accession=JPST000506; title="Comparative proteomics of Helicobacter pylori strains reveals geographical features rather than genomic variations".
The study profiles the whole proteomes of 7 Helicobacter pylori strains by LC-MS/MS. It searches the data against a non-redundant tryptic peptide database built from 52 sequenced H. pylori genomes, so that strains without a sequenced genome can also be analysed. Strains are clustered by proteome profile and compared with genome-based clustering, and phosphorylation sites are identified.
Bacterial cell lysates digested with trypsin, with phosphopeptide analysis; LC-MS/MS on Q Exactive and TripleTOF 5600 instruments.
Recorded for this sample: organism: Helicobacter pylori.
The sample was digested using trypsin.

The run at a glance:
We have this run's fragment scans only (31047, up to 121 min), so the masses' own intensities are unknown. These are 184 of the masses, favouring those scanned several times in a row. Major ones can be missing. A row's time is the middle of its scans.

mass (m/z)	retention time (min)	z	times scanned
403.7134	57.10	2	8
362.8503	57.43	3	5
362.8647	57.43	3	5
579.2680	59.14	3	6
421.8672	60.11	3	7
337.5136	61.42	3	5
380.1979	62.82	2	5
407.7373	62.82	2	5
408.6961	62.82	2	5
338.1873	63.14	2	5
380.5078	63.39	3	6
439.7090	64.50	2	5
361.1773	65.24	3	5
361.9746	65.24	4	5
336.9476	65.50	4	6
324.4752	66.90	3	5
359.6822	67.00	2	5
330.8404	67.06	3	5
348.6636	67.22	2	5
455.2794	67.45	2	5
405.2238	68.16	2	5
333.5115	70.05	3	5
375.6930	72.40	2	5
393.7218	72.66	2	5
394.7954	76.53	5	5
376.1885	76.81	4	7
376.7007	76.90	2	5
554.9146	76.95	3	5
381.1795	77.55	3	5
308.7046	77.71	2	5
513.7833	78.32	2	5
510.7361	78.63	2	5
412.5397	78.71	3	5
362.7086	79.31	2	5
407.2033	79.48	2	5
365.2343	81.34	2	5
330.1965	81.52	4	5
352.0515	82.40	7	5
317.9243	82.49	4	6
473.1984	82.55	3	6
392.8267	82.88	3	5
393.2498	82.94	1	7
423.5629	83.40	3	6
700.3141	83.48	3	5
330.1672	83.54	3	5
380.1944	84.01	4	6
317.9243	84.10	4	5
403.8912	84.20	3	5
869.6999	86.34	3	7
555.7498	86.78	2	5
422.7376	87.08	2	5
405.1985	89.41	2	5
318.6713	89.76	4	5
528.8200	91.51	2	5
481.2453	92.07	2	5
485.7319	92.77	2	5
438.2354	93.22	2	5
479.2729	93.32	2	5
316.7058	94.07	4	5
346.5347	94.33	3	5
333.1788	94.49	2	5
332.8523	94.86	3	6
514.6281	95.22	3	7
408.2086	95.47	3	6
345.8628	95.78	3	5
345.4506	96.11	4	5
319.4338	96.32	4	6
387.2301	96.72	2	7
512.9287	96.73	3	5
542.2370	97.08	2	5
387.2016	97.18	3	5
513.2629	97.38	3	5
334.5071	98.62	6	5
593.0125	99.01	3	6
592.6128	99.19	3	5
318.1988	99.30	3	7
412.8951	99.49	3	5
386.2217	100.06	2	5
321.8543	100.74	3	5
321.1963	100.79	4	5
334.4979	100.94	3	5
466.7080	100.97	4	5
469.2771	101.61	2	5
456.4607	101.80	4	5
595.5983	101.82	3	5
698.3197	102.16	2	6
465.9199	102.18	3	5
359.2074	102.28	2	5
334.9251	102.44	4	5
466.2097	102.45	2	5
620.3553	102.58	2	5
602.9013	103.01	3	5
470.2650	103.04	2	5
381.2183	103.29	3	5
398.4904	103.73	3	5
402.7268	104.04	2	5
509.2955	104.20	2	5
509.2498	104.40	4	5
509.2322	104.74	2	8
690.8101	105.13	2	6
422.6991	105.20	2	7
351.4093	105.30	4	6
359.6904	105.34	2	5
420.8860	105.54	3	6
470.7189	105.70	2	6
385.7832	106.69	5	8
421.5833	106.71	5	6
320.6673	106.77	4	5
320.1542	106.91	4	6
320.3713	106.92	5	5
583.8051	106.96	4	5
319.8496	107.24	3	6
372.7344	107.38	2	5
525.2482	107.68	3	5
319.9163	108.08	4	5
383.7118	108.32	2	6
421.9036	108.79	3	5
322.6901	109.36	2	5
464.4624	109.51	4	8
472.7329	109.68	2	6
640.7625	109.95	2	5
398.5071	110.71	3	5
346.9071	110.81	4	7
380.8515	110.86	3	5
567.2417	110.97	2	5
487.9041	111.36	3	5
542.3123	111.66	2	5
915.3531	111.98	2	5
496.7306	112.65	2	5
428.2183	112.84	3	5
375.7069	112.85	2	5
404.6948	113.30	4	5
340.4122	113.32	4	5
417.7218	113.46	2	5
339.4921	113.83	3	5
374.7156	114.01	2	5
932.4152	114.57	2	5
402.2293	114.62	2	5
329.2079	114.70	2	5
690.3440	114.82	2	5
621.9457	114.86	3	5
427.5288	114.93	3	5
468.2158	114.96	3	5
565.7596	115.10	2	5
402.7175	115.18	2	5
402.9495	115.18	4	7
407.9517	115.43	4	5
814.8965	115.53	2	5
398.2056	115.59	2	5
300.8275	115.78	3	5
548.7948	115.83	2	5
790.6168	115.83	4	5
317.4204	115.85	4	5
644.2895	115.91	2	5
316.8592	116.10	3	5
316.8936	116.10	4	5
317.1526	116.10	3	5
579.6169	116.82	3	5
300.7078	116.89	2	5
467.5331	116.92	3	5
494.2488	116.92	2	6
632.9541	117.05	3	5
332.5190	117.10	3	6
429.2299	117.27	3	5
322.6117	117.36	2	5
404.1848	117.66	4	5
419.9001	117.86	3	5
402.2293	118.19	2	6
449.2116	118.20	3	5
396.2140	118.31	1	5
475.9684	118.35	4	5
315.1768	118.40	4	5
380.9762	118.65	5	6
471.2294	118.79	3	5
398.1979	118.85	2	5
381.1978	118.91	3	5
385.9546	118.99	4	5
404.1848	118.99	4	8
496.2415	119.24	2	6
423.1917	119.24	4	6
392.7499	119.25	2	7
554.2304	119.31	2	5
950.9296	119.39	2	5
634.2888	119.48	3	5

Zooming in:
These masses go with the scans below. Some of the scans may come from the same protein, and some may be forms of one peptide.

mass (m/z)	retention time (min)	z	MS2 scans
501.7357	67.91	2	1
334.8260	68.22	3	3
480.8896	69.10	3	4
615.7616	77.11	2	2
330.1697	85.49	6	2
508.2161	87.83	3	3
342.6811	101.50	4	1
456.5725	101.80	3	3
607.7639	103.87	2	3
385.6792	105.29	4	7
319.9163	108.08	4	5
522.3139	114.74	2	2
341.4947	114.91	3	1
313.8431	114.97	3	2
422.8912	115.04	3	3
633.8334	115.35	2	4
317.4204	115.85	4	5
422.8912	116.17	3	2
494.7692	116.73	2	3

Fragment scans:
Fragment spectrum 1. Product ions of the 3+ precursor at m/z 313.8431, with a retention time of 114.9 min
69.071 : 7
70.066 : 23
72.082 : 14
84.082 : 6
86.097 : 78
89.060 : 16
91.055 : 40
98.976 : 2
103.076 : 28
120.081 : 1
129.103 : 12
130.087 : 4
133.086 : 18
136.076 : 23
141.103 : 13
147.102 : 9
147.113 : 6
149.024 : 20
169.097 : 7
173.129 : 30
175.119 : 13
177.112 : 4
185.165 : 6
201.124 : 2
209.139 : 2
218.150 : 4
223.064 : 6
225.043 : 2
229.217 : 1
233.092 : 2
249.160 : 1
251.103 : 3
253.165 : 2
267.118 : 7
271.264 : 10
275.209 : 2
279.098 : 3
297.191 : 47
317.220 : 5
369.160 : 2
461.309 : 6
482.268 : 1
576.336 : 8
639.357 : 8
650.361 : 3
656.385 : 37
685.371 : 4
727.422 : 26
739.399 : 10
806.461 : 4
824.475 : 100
Explained peaks: y1 +K (147.113) | y2 +K (275.209) | y4 +SV (461.309) | y5 +D (576.336) | y6 +Y (739.399) | b2 +SL (201.124) | y1-H2O (129.103) | y1-NH3 (130.087) | a2 (173.129) | immonium V (72.082) | immonium K-NH3 (84.082) | immonium L/I (86.097) | immonium Y (136.076)
Sequence: SLYDSVKK - 0.99

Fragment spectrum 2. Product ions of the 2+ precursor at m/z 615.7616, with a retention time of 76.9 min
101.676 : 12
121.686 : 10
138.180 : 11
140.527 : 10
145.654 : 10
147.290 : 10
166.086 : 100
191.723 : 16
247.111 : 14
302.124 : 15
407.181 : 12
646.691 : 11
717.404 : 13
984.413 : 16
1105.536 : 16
Explained peaks: y8 (984.413) | b2 +VM[Oxidation] (247.111)
Sequence: VM[Oxidation]M[Oxidation]TNC[Carbamidomethyl]DSIK - 0.60

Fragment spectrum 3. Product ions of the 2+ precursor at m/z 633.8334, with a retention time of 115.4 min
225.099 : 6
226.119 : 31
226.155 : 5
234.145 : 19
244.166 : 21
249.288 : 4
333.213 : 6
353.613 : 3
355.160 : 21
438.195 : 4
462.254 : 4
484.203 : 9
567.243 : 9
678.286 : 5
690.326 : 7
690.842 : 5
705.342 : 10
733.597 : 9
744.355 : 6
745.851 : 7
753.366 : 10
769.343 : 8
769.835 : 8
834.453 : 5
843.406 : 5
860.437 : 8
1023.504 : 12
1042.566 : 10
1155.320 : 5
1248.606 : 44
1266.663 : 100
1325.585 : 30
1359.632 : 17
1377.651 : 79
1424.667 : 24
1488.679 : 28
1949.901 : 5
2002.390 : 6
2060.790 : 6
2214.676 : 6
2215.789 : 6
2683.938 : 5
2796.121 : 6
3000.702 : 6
Explained peaks: y2 +PK (244.166) | y9 (1042.566) | b2 +SH (225.099) | b8 (860.437) | b9 +Y (1023.504) | y2-H2O (226.155) | b8-NH3 (843.406) | precursor (1266.663)
Sequence: SHAHSLNIYPK - 0.90

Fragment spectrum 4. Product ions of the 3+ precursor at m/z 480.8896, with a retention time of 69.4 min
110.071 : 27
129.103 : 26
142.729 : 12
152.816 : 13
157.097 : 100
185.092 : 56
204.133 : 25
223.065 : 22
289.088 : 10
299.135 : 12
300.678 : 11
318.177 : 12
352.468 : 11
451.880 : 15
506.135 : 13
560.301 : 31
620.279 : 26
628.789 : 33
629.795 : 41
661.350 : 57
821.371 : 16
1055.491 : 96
Explained peaks: y6 (661.350) | y9 +PHC[Carbamidomethyl] (1055.491) | y11 2+ +NS (628.789) | y12 3+ +P (451.880) | b2 +SP (185.092) | b3 +N (299.135) | b6 +SPH (620.279) | y1-H2O (129.103) | a2 (157.097) | immonium H (110.071)
Sequence: SPNSPHC[Carbamidomethyl]AIENSK - 0.90

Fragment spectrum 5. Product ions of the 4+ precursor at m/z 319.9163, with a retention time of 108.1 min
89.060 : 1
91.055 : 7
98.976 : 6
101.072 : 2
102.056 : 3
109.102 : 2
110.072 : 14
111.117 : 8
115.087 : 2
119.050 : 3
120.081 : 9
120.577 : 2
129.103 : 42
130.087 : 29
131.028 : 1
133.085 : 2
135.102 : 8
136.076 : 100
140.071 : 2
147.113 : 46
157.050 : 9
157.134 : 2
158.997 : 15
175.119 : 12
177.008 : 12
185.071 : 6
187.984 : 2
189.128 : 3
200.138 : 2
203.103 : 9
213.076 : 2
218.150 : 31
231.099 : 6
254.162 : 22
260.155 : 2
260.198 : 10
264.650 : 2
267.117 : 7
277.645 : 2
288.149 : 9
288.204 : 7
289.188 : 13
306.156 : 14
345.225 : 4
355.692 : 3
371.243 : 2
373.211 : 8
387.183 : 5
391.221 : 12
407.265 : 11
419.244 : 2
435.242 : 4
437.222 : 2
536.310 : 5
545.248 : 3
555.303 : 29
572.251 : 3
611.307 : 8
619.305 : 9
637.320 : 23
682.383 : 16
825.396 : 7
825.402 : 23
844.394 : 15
Explained peaks: y1 +K (147.113) | y2 +A (218.150) | y3 +A (289.188) | b2 +RP (254.162) | b3 +H (391.221) | b4 2+ +Y (277.645) | b5 +G (611.307) | b5 2+ (306.156) | b6 2+ +V (355.692) | b7 +D (825.402) | y1-H2O (129.103) | y1-NH3 (130.087) | y2-H2O (200.138) | b3-H2O (373.211) | immonium H (110.072) | immonium Y (136.076)
Sequence: RPHYGVDYAAK - 0.99

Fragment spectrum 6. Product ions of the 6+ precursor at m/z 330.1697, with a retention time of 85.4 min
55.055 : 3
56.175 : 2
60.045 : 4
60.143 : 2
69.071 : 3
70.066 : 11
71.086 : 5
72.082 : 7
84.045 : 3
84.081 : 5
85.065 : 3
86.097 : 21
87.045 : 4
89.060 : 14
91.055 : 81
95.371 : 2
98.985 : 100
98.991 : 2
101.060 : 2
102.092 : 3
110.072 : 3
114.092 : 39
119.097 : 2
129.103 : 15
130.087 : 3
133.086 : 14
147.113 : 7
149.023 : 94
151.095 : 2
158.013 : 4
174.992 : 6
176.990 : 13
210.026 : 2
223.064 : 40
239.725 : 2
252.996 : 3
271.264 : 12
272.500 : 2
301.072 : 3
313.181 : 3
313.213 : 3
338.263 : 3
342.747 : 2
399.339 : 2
Explained peaks: -
Sequence: unassigned

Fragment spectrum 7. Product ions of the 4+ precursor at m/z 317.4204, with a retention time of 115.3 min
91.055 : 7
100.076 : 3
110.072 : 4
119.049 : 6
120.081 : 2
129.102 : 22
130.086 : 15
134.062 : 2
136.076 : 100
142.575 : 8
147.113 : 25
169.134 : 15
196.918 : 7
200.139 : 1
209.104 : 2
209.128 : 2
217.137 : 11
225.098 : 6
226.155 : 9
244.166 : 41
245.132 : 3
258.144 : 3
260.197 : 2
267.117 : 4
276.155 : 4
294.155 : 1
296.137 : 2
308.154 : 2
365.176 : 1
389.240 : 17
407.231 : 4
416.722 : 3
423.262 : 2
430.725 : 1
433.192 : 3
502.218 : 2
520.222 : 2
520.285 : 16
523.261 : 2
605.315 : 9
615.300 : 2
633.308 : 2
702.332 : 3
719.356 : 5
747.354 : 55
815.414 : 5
Explained peaks: y1 +K (147.113) | y2 +P (244.166) | y3 +Y (407.231) | b2 +SH (225.098) | b3 +A (296.137) | b4 +H (433.192) | b5 +S (520.222) | b6 +L (633.308) | b7 +N (747.354) | b8 2+ +I (430.725) | y1-H2O (129.102) | y1-NH3 (130.086) | y2-H2O (226.155) | b5-H2O (502.218) | b6-H2O (615.300) | b6-H2O 2+ (308.154) | b7-H2O 2+ (365.176) | a6 (605.315) | a7 (719.356) | int. HA (209.104) | immonium H (110.072) | immonium Y (136.076)
Sequence: SHAHSLNIYPK - 0.99

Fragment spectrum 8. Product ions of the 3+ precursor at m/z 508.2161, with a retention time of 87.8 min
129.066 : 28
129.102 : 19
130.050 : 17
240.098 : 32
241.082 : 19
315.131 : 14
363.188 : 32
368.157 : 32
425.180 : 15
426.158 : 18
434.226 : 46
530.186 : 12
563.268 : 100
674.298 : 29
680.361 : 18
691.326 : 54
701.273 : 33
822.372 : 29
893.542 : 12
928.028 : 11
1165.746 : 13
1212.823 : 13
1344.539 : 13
Explained peaks: y3 +SEK (363.188) | y4 +A (434.226) | y5 +E (563.268) | y6 +Q (691.326) | y7 +M (822.372) | b6 (701.273) | y1-H2O (129.102) | y6-NH3 (674.298) | b2-H2O (240.098) | b2-NH3 (241.082) | b3-H2O (368.157) | b4-H2O (425.180) | b4-NH3 (426.158) | int. QGE (315.131)
Sequence: EQQGEEMQEASEK - 0.90

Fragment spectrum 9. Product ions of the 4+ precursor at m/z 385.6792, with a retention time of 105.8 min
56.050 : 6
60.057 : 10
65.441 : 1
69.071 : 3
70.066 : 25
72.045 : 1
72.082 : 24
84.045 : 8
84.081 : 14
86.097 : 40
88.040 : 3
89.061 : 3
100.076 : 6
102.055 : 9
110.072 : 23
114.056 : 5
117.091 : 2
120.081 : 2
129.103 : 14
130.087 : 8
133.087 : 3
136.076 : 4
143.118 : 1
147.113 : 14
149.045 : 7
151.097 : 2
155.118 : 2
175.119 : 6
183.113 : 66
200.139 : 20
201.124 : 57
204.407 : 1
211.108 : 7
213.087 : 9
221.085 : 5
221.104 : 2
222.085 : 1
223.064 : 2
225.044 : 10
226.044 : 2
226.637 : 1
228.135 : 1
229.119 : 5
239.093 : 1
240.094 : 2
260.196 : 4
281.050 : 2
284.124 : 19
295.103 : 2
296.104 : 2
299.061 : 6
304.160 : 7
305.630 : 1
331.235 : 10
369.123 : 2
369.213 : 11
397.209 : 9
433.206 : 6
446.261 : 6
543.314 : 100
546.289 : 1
Explained peaks: -
Sequence: unknown

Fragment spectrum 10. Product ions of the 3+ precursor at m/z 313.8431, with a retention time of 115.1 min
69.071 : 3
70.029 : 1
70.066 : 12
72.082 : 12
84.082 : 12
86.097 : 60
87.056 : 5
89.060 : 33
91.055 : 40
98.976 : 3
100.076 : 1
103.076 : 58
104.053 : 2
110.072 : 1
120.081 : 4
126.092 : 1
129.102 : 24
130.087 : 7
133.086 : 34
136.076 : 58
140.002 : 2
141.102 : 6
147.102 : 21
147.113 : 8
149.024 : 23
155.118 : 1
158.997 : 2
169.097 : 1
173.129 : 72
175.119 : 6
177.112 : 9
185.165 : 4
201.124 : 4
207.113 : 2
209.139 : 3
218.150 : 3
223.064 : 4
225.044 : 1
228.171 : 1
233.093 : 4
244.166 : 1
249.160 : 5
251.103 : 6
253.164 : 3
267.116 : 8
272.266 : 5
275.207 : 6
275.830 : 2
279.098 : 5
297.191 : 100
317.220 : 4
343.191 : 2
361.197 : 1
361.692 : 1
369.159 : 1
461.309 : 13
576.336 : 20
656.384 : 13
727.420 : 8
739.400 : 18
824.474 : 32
Same precursor as scan 1 and at about the same time. The peaks in common include that scan's b2, y1, y2, y4, y5 and y6.
Explained peaks: y1 +K (147.113) | y2 +K (275.207) | y4 +SV (461.309) | y5 +D (576.336) | y6 +Y (739.400) | b2 +SL (201.124) | y1-H2O (129.102) | y1-NH3 (130.087) | y6-H2O 2+ (361.197) | y6-NH3 2+ (361.692) | a2 (173.129) | immonium V (72.082) | immonium K-NH3 (84.082) | immonium L/I (86.097) | immonium Y (136.076)
Sequence: SLYDSVKK - 0.99

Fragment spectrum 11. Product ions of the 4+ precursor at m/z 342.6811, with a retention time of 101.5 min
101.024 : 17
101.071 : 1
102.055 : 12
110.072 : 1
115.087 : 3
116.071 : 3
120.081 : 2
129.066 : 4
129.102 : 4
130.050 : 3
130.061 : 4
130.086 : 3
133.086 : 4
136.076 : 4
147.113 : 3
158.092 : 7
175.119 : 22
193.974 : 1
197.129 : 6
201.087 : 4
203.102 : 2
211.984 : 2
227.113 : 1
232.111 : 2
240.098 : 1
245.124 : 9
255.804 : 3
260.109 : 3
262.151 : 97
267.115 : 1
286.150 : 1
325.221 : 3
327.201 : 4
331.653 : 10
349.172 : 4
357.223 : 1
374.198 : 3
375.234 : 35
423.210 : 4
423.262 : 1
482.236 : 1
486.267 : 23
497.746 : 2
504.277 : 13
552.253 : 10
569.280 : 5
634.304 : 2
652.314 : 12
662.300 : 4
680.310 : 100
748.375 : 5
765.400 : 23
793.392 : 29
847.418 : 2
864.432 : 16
Explained peaks: y1 +R (175.119) | y2 +S (262.151) | y3 +I (375.234) | y4 +E (504.277) | b2 +ER (286.150) | b3 +H (423.210) | b4 +E (552.253) | b5 +Q (680.310) | b6 +I (793.392) | b7 +A (864.432) | y1-NH3 (158.092) | y2-NH3 (245.124) | y3-H2O (357.223) | y4-H2O (486.267) | b3-H2O 2+ (203.102) | b5-H2O (662.300) | b5-H2O 2+ (331.653) | a1 (102.055) | a5 (652.314) | a6 (765.400) | int. AE (201.087) | immonium Q (101.071) | immonium H (110.072)
Sequence: ERHEQIAEISR - 0.99

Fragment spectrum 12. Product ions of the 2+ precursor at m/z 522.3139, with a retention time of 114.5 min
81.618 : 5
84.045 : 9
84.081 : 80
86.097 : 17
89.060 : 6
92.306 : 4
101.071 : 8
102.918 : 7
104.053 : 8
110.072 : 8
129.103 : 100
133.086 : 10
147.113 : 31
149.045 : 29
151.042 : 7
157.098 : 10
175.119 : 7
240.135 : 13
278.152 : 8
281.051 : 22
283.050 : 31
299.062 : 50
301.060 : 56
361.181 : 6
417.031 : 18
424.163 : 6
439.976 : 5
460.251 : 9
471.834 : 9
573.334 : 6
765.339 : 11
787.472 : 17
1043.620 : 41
Explained peaks: y1 +R (175.119) | y3 +GE (361.181) | y4 +V (460.251) | y5 +L (573.334) | y7 +TL (787.472) | b2-NH3 (240.135) | precursor (1043.620) | immonium E-H2O (84.045) | immonium K-NH3 (84.081) | immonium L/I (86.097) | immonium Q (101.071)
Sequence: KQTLLVGER - 0.90

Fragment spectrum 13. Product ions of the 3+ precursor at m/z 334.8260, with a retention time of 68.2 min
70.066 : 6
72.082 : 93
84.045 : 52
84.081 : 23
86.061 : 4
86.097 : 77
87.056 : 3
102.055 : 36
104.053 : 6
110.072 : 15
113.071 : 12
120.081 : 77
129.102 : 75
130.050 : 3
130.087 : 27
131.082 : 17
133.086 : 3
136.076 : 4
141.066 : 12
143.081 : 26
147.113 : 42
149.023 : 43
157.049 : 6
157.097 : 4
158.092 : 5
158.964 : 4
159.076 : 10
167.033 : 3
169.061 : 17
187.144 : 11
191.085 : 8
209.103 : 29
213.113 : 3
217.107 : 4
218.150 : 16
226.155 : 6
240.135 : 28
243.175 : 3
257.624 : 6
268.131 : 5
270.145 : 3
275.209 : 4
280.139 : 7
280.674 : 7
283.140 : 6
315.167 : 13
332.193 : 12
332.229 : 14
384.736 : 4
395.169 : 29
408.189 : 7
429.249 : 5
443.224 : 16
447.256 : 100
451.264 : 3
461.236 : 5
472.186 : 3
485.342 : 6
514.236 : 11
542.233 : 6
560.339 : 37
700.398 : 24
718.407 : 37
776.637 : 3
Explained peaks: y1 +K (147.113) | y2 +A (218.150) | y3 +N (332.193) | y4 +E (461.236) | b2 +AH (209.103) | b3 +A (280.139) | b4 +D (395.169) | b5 +F (542.233) | y1-H2O (129.102) | y1-NH3 (130.087) | y3-NH3 (315.167) | y4-H2O (443.224) | immonium E-H2O (84.045) | immonium K-NH3 (84.081) | immonium N (87.056) | immonium E (102.055) | immonium H (110.072) | immonium F (120.081)
Sequence: AHADFENAK - 0.99

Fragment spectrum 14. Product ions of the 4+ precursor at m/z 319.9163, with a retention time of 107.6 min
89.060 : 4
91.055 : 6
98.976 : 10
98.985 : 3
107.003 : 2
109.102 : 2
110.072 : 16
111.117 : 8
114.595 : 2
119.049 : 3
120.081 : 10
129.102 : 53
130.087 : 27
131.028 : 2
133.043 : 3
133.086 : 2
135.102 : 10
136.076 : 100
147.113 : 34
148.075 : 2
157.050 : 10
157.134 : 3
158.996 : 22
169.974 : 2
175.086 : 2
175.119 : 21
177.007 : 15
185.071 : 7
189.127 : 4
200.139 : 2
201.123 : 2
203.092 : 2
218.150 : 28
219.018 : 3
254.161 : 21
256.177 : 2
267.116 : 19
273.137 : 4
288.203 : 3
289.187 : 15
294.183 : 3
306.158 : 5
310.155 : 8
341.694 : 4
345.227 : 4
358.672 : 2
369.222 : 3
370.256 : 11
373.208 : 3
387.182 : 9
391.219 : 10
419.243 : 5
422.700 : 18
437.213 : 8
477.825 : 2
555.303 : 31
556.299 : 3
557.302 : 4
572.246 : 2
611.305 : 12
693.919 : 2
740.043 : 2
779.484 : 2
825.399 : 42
Same precursor as scan 5. The peaks in common include that scan's b2, b3, b5, b5 2+, b7, y1, y2 and y3.
Explained peaks: y1 +K (147.113) | y2 +A (218.150) | y3 +A (289.187) | b2 +RP (254.161) | b3 +H (391.219) | b5 +YG (611.305) | b5 2+ (306.158) | b7 +VD (825.399) | y1-H2O (129.102) | y1-NH3 (130.087) | y2-H2O (200.139) | y2-NH3 (201.123) | b3-H2O (373.208) | immonium H (110.072) | immonium Y (136.076)
Sequence: RPHYGVDYAAK - 0.99

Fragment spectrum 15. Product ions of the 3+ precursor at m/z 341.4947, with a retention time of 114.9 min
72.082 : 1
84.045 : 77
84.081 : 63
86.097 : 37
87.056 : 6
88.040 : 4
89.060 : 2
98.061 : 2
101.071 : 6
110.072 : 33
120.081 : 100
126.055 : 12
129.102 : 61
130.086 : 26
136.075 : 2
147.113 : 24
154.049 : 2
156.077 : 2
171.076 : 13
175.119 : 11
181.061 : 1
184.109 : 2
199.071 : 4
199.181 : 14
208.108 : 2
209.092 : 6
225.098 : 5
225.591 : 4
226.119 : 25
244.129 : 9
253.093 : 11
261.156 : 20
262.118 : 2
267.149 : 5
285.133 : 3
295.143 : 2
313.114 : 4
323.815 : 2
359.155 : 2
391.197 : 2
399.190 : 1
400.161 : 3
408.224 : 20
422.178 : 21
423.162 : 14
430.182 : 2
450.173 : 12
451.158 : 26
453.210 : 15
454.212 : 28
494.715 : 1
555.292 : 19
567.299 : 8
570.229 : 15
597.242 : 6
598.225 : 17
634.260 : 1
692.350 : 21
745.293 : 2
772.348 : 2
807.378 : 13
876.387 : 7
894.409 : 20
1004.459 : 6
Explained peaks: y1 +K (147.113) | y2 +N (261.156) | y3 +F (408.224) | y4 +F (555.292) | y5 +H (692.350) | y6 +D (807.378) | y7 +S (894.409) | y1-H2O (129.102) | y1-NH3 (130.086) | y2-NH3 (244.129) | y3-NH3 (391.197) | b2-NH3 (199.071) | b3-H2O (313.114) | b4-H2O (450.173) | b4-NH3 (451.158) | b4-H2O 2+ (225.591) | b5-H2O (597.242) | b5-NH3 (598.225) | b6-NH3 (745.293) | a1 (101.071) | int. DH-CO (225.098) | int. DH (253.093) | int. FN (262.118) | int. FF-CO (267.149) | int. HF (285.133) | int. FF (295.143) | int. DHF (400.161) | immonium Q-NH3 (84.045) | immonium K-NH3 (84.081) | immonium N (87.056) | immonium D (88.040) | immonium H (110.072) | immonium F (120.081)
Sequence: QSDHFFNK - 0.99

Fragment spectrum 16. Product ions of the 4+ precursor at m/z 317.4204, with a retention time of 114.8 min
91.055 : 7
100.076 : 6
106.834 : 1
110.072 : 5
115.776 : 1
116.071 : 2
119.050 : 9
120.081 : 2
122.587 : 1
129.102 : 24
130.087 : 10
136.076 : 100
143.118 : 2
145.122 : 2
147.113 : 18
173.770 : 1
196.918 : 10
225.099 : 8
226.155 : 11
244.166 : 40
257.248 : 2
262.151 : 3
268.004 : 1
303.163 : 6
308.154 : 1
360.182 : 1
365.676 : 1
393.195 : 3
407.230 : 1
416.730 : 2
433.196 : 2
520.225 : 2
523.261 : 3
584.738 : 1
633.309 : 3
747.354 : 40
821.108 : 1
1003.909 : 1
The same precursor as scan 7. The peaks in common include scan 7's b2, b4, b5, b6, b7, y1, y2 and y3.
Explained peaks: y1 +K (147.113) | y2 +P (244.166) | y2 2+ (122.587) | y3 +Y (407.230) | b2 +SH (225.099) | b4 +AH (433.196) | b5 +S (520.225) | b6 +L (633.309) | b7 +N (747.354) | y1-H2O (129.102) | y1-NH3 (130.087) | y2-H2O (226.155) | b6-H2O 2+ (308.154) | immonium H (110.072) | immonium Y (136.076)
Sequence: SHAHSLNIYPK - 0.99

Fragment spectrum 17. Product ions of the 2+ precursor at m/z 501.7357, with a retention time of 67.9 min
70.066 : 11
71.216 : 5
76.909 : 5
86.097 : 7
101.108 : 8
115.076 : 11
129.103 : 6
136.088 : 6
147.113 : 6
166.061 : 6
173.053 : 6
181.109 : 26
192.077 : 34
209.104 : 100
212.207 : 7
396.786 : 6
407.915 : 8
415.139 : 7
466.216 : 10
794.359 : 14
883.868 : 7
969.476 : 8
Explained peaks: y1 +K (147.113) | y7 (794.359) | y8 2+ +H (466.216) | b2 +AH (209.104) | y1-H2O (129.103) | a2 (181.109) | immonium K (101.108)
Sequence: AHADFENAK - 0.90

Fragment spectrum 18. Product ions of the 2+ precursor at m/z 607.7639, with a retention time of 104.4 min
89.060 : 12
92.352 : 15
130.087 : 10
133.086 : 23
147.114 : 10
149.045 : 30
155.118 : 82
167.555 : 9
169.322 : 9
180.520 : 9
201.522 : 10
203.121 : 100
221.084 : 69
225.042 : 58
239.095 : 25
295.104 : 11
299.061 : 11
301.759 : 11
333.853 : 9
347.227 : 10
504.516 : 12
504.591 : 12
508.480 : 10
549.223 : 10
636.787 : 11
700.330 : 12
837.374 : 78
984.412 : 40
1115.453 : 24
Explained peaks: y1 +K (147.114) | y3 +SI (347.227) | y7 (837.374) | y8 +M[Oxidation] (984.412) | y9 +M (1115.453) | y1-NH3 (130.087) | y9-H2O 2+ (549.223) | a2 (203.121)
Sequence: VMM[Oxidation]TNC[Carbamidomethyl]DSIK - 0.99

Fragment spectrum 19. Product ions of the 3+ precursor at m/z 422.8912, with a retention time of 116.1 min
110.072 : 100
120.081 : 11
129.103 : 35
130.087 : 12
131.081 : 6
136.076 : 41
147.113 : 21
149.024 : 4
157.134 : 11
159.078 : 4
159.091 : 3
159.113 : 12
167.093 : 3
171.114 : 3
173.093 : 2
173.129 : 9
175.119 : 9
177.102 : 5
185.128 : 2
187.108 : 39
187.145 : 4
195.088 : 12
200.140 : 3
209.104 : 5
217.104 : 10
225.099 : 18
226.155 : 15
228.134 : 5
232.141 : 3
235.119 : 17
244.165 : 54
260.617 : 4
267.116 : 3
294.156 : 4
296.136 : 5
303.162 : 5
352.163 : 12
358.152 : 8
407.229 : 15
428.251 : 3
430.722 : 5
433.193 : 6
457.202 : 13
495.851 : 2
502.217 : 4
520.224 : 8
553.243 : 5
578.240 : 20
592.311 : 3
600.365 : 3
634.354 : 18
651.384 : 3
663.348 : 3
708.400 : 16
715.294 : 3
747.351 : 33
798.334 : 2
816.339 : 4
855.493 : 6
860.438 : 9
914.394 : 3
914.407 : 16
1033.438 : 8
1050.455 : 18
The same neutral mass as scan 3, in a different charge state. Shared peaks include that scan's b2, b8 and y2.
Explained peaks: y1 +K (147.113) | y2 +P (244.165) | y3 +Y (407.229) | y5 +NI (634.354) | b2 +SH (225.099) | b3 +A (296.136) | b4 +H (433.193) | b4 2+ (217.104) | b5 +S (520.224) | b5 2+ (260.617) | b7 +LN (747.351) | b8 +I (860.438) | b8 2+ (430.722) | y1-H2O (129.103) | y1-NH3 (130.087) | y2-H2O (226.155) | b5-H2O (502.217) | int. LN-CO (200.140) | int. HA (209.104) | int. LN (228.134) | int. SLNI (428.251) | immonium H (110.072) | immonium Y (136.076)
Sequence: SHAHSLNIYPK - 0.99

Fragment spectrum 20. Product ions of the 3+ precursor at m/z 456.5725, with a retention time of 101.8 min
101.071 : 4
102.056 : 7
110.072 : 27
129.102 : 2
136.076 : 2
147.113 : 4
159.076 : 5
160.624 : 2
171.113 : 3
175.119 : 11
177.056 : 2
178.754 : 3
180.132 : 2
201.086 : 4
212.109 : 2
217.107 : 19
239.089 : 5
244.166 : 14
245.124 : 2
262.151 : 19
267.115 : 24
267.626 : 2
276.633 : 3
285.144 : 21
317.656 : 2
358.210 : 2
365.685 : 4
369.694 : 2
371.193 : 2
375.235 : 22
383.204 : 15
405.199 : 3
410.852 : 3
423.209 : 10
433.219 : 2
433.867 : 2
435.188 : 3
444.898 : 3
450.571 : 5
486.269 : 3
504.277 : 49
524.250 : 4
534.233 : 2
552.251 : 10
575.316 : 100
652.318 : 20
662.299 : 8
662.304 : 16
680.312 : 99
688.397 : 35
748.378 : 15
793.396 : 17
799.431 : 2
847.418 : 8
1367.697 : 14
The same neutral mass as scan 11, in a different charge state and at about the same time. Shared peaks include scan 11's b3, b4, b5, b6, y1, y2, y3 and y4.
Explained peaks: y1 +R (175.119) | y2 +S (262.151) | y3 +I (375.235) | y4 +E (504.277) | y5 +A (575.316) | y6 +I (688.397) | b3 +ERH (423.209) | b3 2+ (212.109) | b4 +E (552.251) | b4 2+ (276.633) | b5 +Q (680.312) | b6 +I (793.396) | y2-NH3 (245.124) | y3-NH3 (358.210) | y4-H2O (486.269) | y7-NH3 (799.431) | b3-H2O (405.199) | b4-H2O 2+ (267.626) | b5-H2O (662.299) | a1 (102.056) | a5 (652.318) | precursor-H2O 3+ (450.571) | precursor (1367.697) | int. AE (201.086) | int. EQI (371.193) | immonium Q (101.071) | immonium H (110.072)
Sequence: ERHEQIAEISR - 0.99

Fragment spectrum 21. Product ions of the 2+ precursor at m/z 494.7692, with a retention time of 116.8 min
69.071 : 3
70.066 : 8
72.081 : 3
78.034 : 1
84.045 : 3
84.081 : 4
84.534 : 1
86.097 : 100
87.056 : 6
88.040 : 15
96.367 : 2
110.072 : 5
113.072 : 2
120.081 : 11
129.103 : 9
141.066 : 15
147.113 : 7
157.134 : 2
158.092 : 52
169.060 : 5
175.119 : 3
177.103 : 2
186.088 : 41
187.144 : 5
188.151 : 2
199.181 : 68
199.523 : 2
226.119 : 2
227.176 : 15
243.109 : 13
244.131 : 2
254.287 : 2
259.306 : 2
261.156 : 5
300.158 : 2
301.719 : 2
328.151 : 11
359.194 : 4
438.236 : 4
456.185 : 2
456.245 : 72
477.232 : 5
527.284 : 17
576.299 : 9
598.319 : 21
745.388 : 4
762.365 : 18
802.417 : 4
Explained peaks: y1 +K (147.113) | y2 +N (261.156) | y4 +SE (477.232) | y5 +V (576.299) | y7 +GE (762.365) | b2 +IL (227.176) | y1-H2O (129.103) | y2-NH3 (244.131) | a2 (199.181) | int. LGE (300.158) | immonium V (72.081) | immonium E-H2O (84.045) | immonium K-NH3 (84.081) | immonium L/I (86.097) | immonium N (87.056)
Sequence: ILGEVSENK - 0.99
Further peaks fit a co-eluting peptide: NAGFAAPPDK [z=2] - b2 (186.088) | b3 (243.109) | y3 (359.194) | y4 (456.245) | y5 (527.284) | y6 (598.319) | y7 (745.388)

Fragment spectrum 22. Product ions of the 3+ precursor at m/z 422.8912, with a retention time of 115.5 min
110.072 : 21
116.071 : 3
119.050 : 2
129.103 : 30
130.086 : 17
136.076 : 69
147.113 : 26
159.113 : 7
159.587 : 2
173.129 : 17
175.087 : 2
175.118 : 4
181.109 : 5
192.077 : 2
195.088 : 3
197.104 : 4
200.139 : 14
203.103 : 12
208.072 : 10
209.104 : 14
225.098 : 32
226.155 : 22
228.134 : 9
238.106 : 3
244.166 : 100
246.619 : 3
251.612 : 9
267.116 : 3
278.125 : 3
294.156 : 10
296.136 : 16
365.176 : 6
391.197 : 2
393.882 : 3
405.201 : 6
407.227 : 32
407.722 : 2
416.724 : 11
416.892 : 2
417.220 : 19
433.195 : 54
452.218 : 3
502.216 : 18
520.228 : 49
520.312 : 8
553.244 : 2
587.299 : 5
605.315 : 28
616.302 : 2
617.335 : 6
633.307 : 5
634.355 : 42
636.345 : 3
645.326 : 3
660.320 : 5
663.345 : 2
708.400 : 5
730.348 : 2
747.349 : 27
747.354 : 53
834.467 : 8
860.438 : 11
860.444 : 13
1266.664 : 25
Same precursor as scan 19. The peaks in common include that scan's b4, b5, b7, b8, y1, y2, y3 and y5.
Explained peaks: y1 +K (147.113) | y2 +P (244.166) | y3 +Y (407.227) | y4 +I (520.312) | y5 +N (634.355) | y7 +SL (834.467) | y10 3+ +HAH (393.882) | b2 +SH (225.098) | b3 +A (296.136) | b4 +H (433.195) | b5 +S (520.228) | b6 +L (633.307) | b7 +N (747.354) | b8 +I (860.438) | y1-H2O (129.103) | y1-NH3 (130.086) | y2-H2O (226.155) | y5-NH3 (617.335) | b3-H2O (278.125) | b5-H2O (502.216) | b5-H2O 2+ (251.612) | b7-H2O 2+ (365.176) | a2 (197.104) | a4 (405.201) | a6 (605.315) | precursor-H2O 3+ (416.892) | precursor-NH3 3+ (417.220) | precursor (1266.664) | int. HA-CO (181.109) | int. LN-CO (200.139) | int. HA (209.104) | int. LN (228.134) | int. NIY (391.197) | immonium H (110.072) | immonium Y (136.076)
Sequence: SHAHSLNIYPK - 0.99

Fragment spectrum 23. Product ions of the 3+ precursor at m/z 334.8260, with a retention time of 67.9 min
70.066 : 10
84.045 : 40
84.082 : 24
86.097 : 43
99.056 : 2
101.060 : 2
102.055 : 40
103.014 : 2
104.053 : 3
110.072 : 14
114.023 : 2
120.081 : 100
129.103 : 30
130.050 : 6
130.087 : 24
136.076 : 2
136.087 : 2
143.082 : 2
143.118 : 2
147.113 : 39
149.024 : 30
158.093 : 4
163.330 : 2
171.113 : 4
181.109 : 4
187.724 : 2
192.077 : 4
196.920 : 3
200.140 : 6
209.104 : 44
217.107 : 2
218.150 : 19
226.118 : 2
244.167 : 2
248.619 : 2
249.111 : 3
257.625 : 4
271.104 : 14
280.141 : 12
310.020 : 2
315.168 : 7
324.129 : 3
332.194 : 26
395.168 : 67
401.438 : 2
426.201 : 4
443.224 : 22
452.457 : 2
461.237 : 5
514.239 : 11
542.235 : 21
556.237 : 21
The same precursor as scan 13 and at about the same time. Recurring here: scan 13's b2, b3, b4, b5, y1, y2, y3 and y4.
Explained peaks: y1 +K (147.113) | y2 +A (218.150) | y3 +N (332.194) | y4 +E (461.237) | b2 +AH (209.104) | b3 +A (280.141) | b4 +D (395.168) | b5 +F (542.235) | y1-H2O (129.103) | y1-NH3 (130.087) | y2-H2O (200.140) | y3-NH3 (315.168) | y4-H2O (443.224) | a2 (181.109) | a5 (514.239) | int. HAD (324.129) | immonium E-H2O (84.045) | immonium K-NH3 (84.082) | immonium E (102.055) | immonium H (110.072) | immonium F (120.081)
Sequence: AHADFENAK - 0.99

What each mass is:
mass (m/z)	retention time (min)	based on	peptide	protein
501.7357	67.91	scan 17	AHADFENAK	grpE
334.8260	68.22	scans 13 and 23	AHADFENAK	grpE
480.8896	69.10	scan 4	SPNSPHC[Carbamidomethyl]AIENSK	a variant or close relative of guaA
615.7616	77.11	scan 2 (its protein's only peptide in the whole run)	VM[Oxidation]M[Oxidation]TNC[Carbamidomethyl]DSIK (uncertain)	Transglycosylase SLT domain-containing protein (A0ABD7CCM2), if the peptide is right (rests on one peptide)
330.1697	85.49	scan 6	not assigned	-
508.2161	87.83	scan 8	EQQGEEMQEASEK	grpE
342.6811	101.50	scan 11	ERHEQIAEISR	dnaB
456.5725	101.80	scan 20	ERHEQIAEISR	dnaB
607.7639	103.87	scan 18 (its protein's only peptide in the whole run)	VMM[Oxidation]TNC[Carbamidomethyl]DSIK	Transglycosylase SLT domain-containing protein (A0ABD7CCM2) (rests on one peptide)
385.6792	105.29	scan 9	not assigned	-
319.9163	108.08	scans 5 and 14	RPHYGVDYAAK	Metalloendopeptidase like protein (A0A377IRH3)
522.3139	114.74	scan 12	KQTLLVGER	Metalloendopeptidase like protein (A0A377IRH3)
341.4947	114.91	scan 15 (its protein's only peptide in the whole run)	QSDHFFNK	Uncharacterized protein (A0A1Q9JBX2) (rests on one peptide)
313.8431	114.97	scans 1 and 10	SLYDSVKK	fabI (or a close relative)
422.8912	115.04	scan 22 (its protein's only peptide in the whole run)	SHAHSLNIYPK	Succinyldiaminopimelate transaminase (A0A7K1P1V2) (rests on one peptide)
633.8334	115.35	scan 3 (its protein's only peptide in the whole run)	SHAHSLNIYPK	Succinyldiaminopimelate transaminase (A0A7K1P1V2) (rests on one peptide)
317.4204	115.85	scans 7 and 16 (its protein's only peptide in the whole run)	SHAHSLNIYPK	Succinyldiaminopimelate transaminase (A0A7K1P1V2) (rests on one peptide)
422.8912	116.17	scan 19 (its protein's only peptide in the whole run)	SHAHSLNIYPK	Succinyldiaminopimelate transaminase (A0A7K1P1V2) (rests on one peptide)
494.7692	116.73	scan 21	ILGEVSENK	a variant or close relative of guaA

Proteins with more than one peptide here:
- Scans 4 and 21: 2 peptides of GMP synthase [glutamine-hydrolyzing] (guaA, A0AAE7TR21) or of its close relatives.
- Scans 5, 12 and 14: 2 peptides of Metalloendopeptidase like protein (NCTC13338_01021, A0A377IRH3). These scans cover residues 38-46 and 260-270 of its 619 residues.
- Scans 8, 13, 17 and 23: 2 peptides of Protein GrpE (grpE, A0A7K1NZI0). These scans cover residues 28-40 and 62-70 of its 191 residues.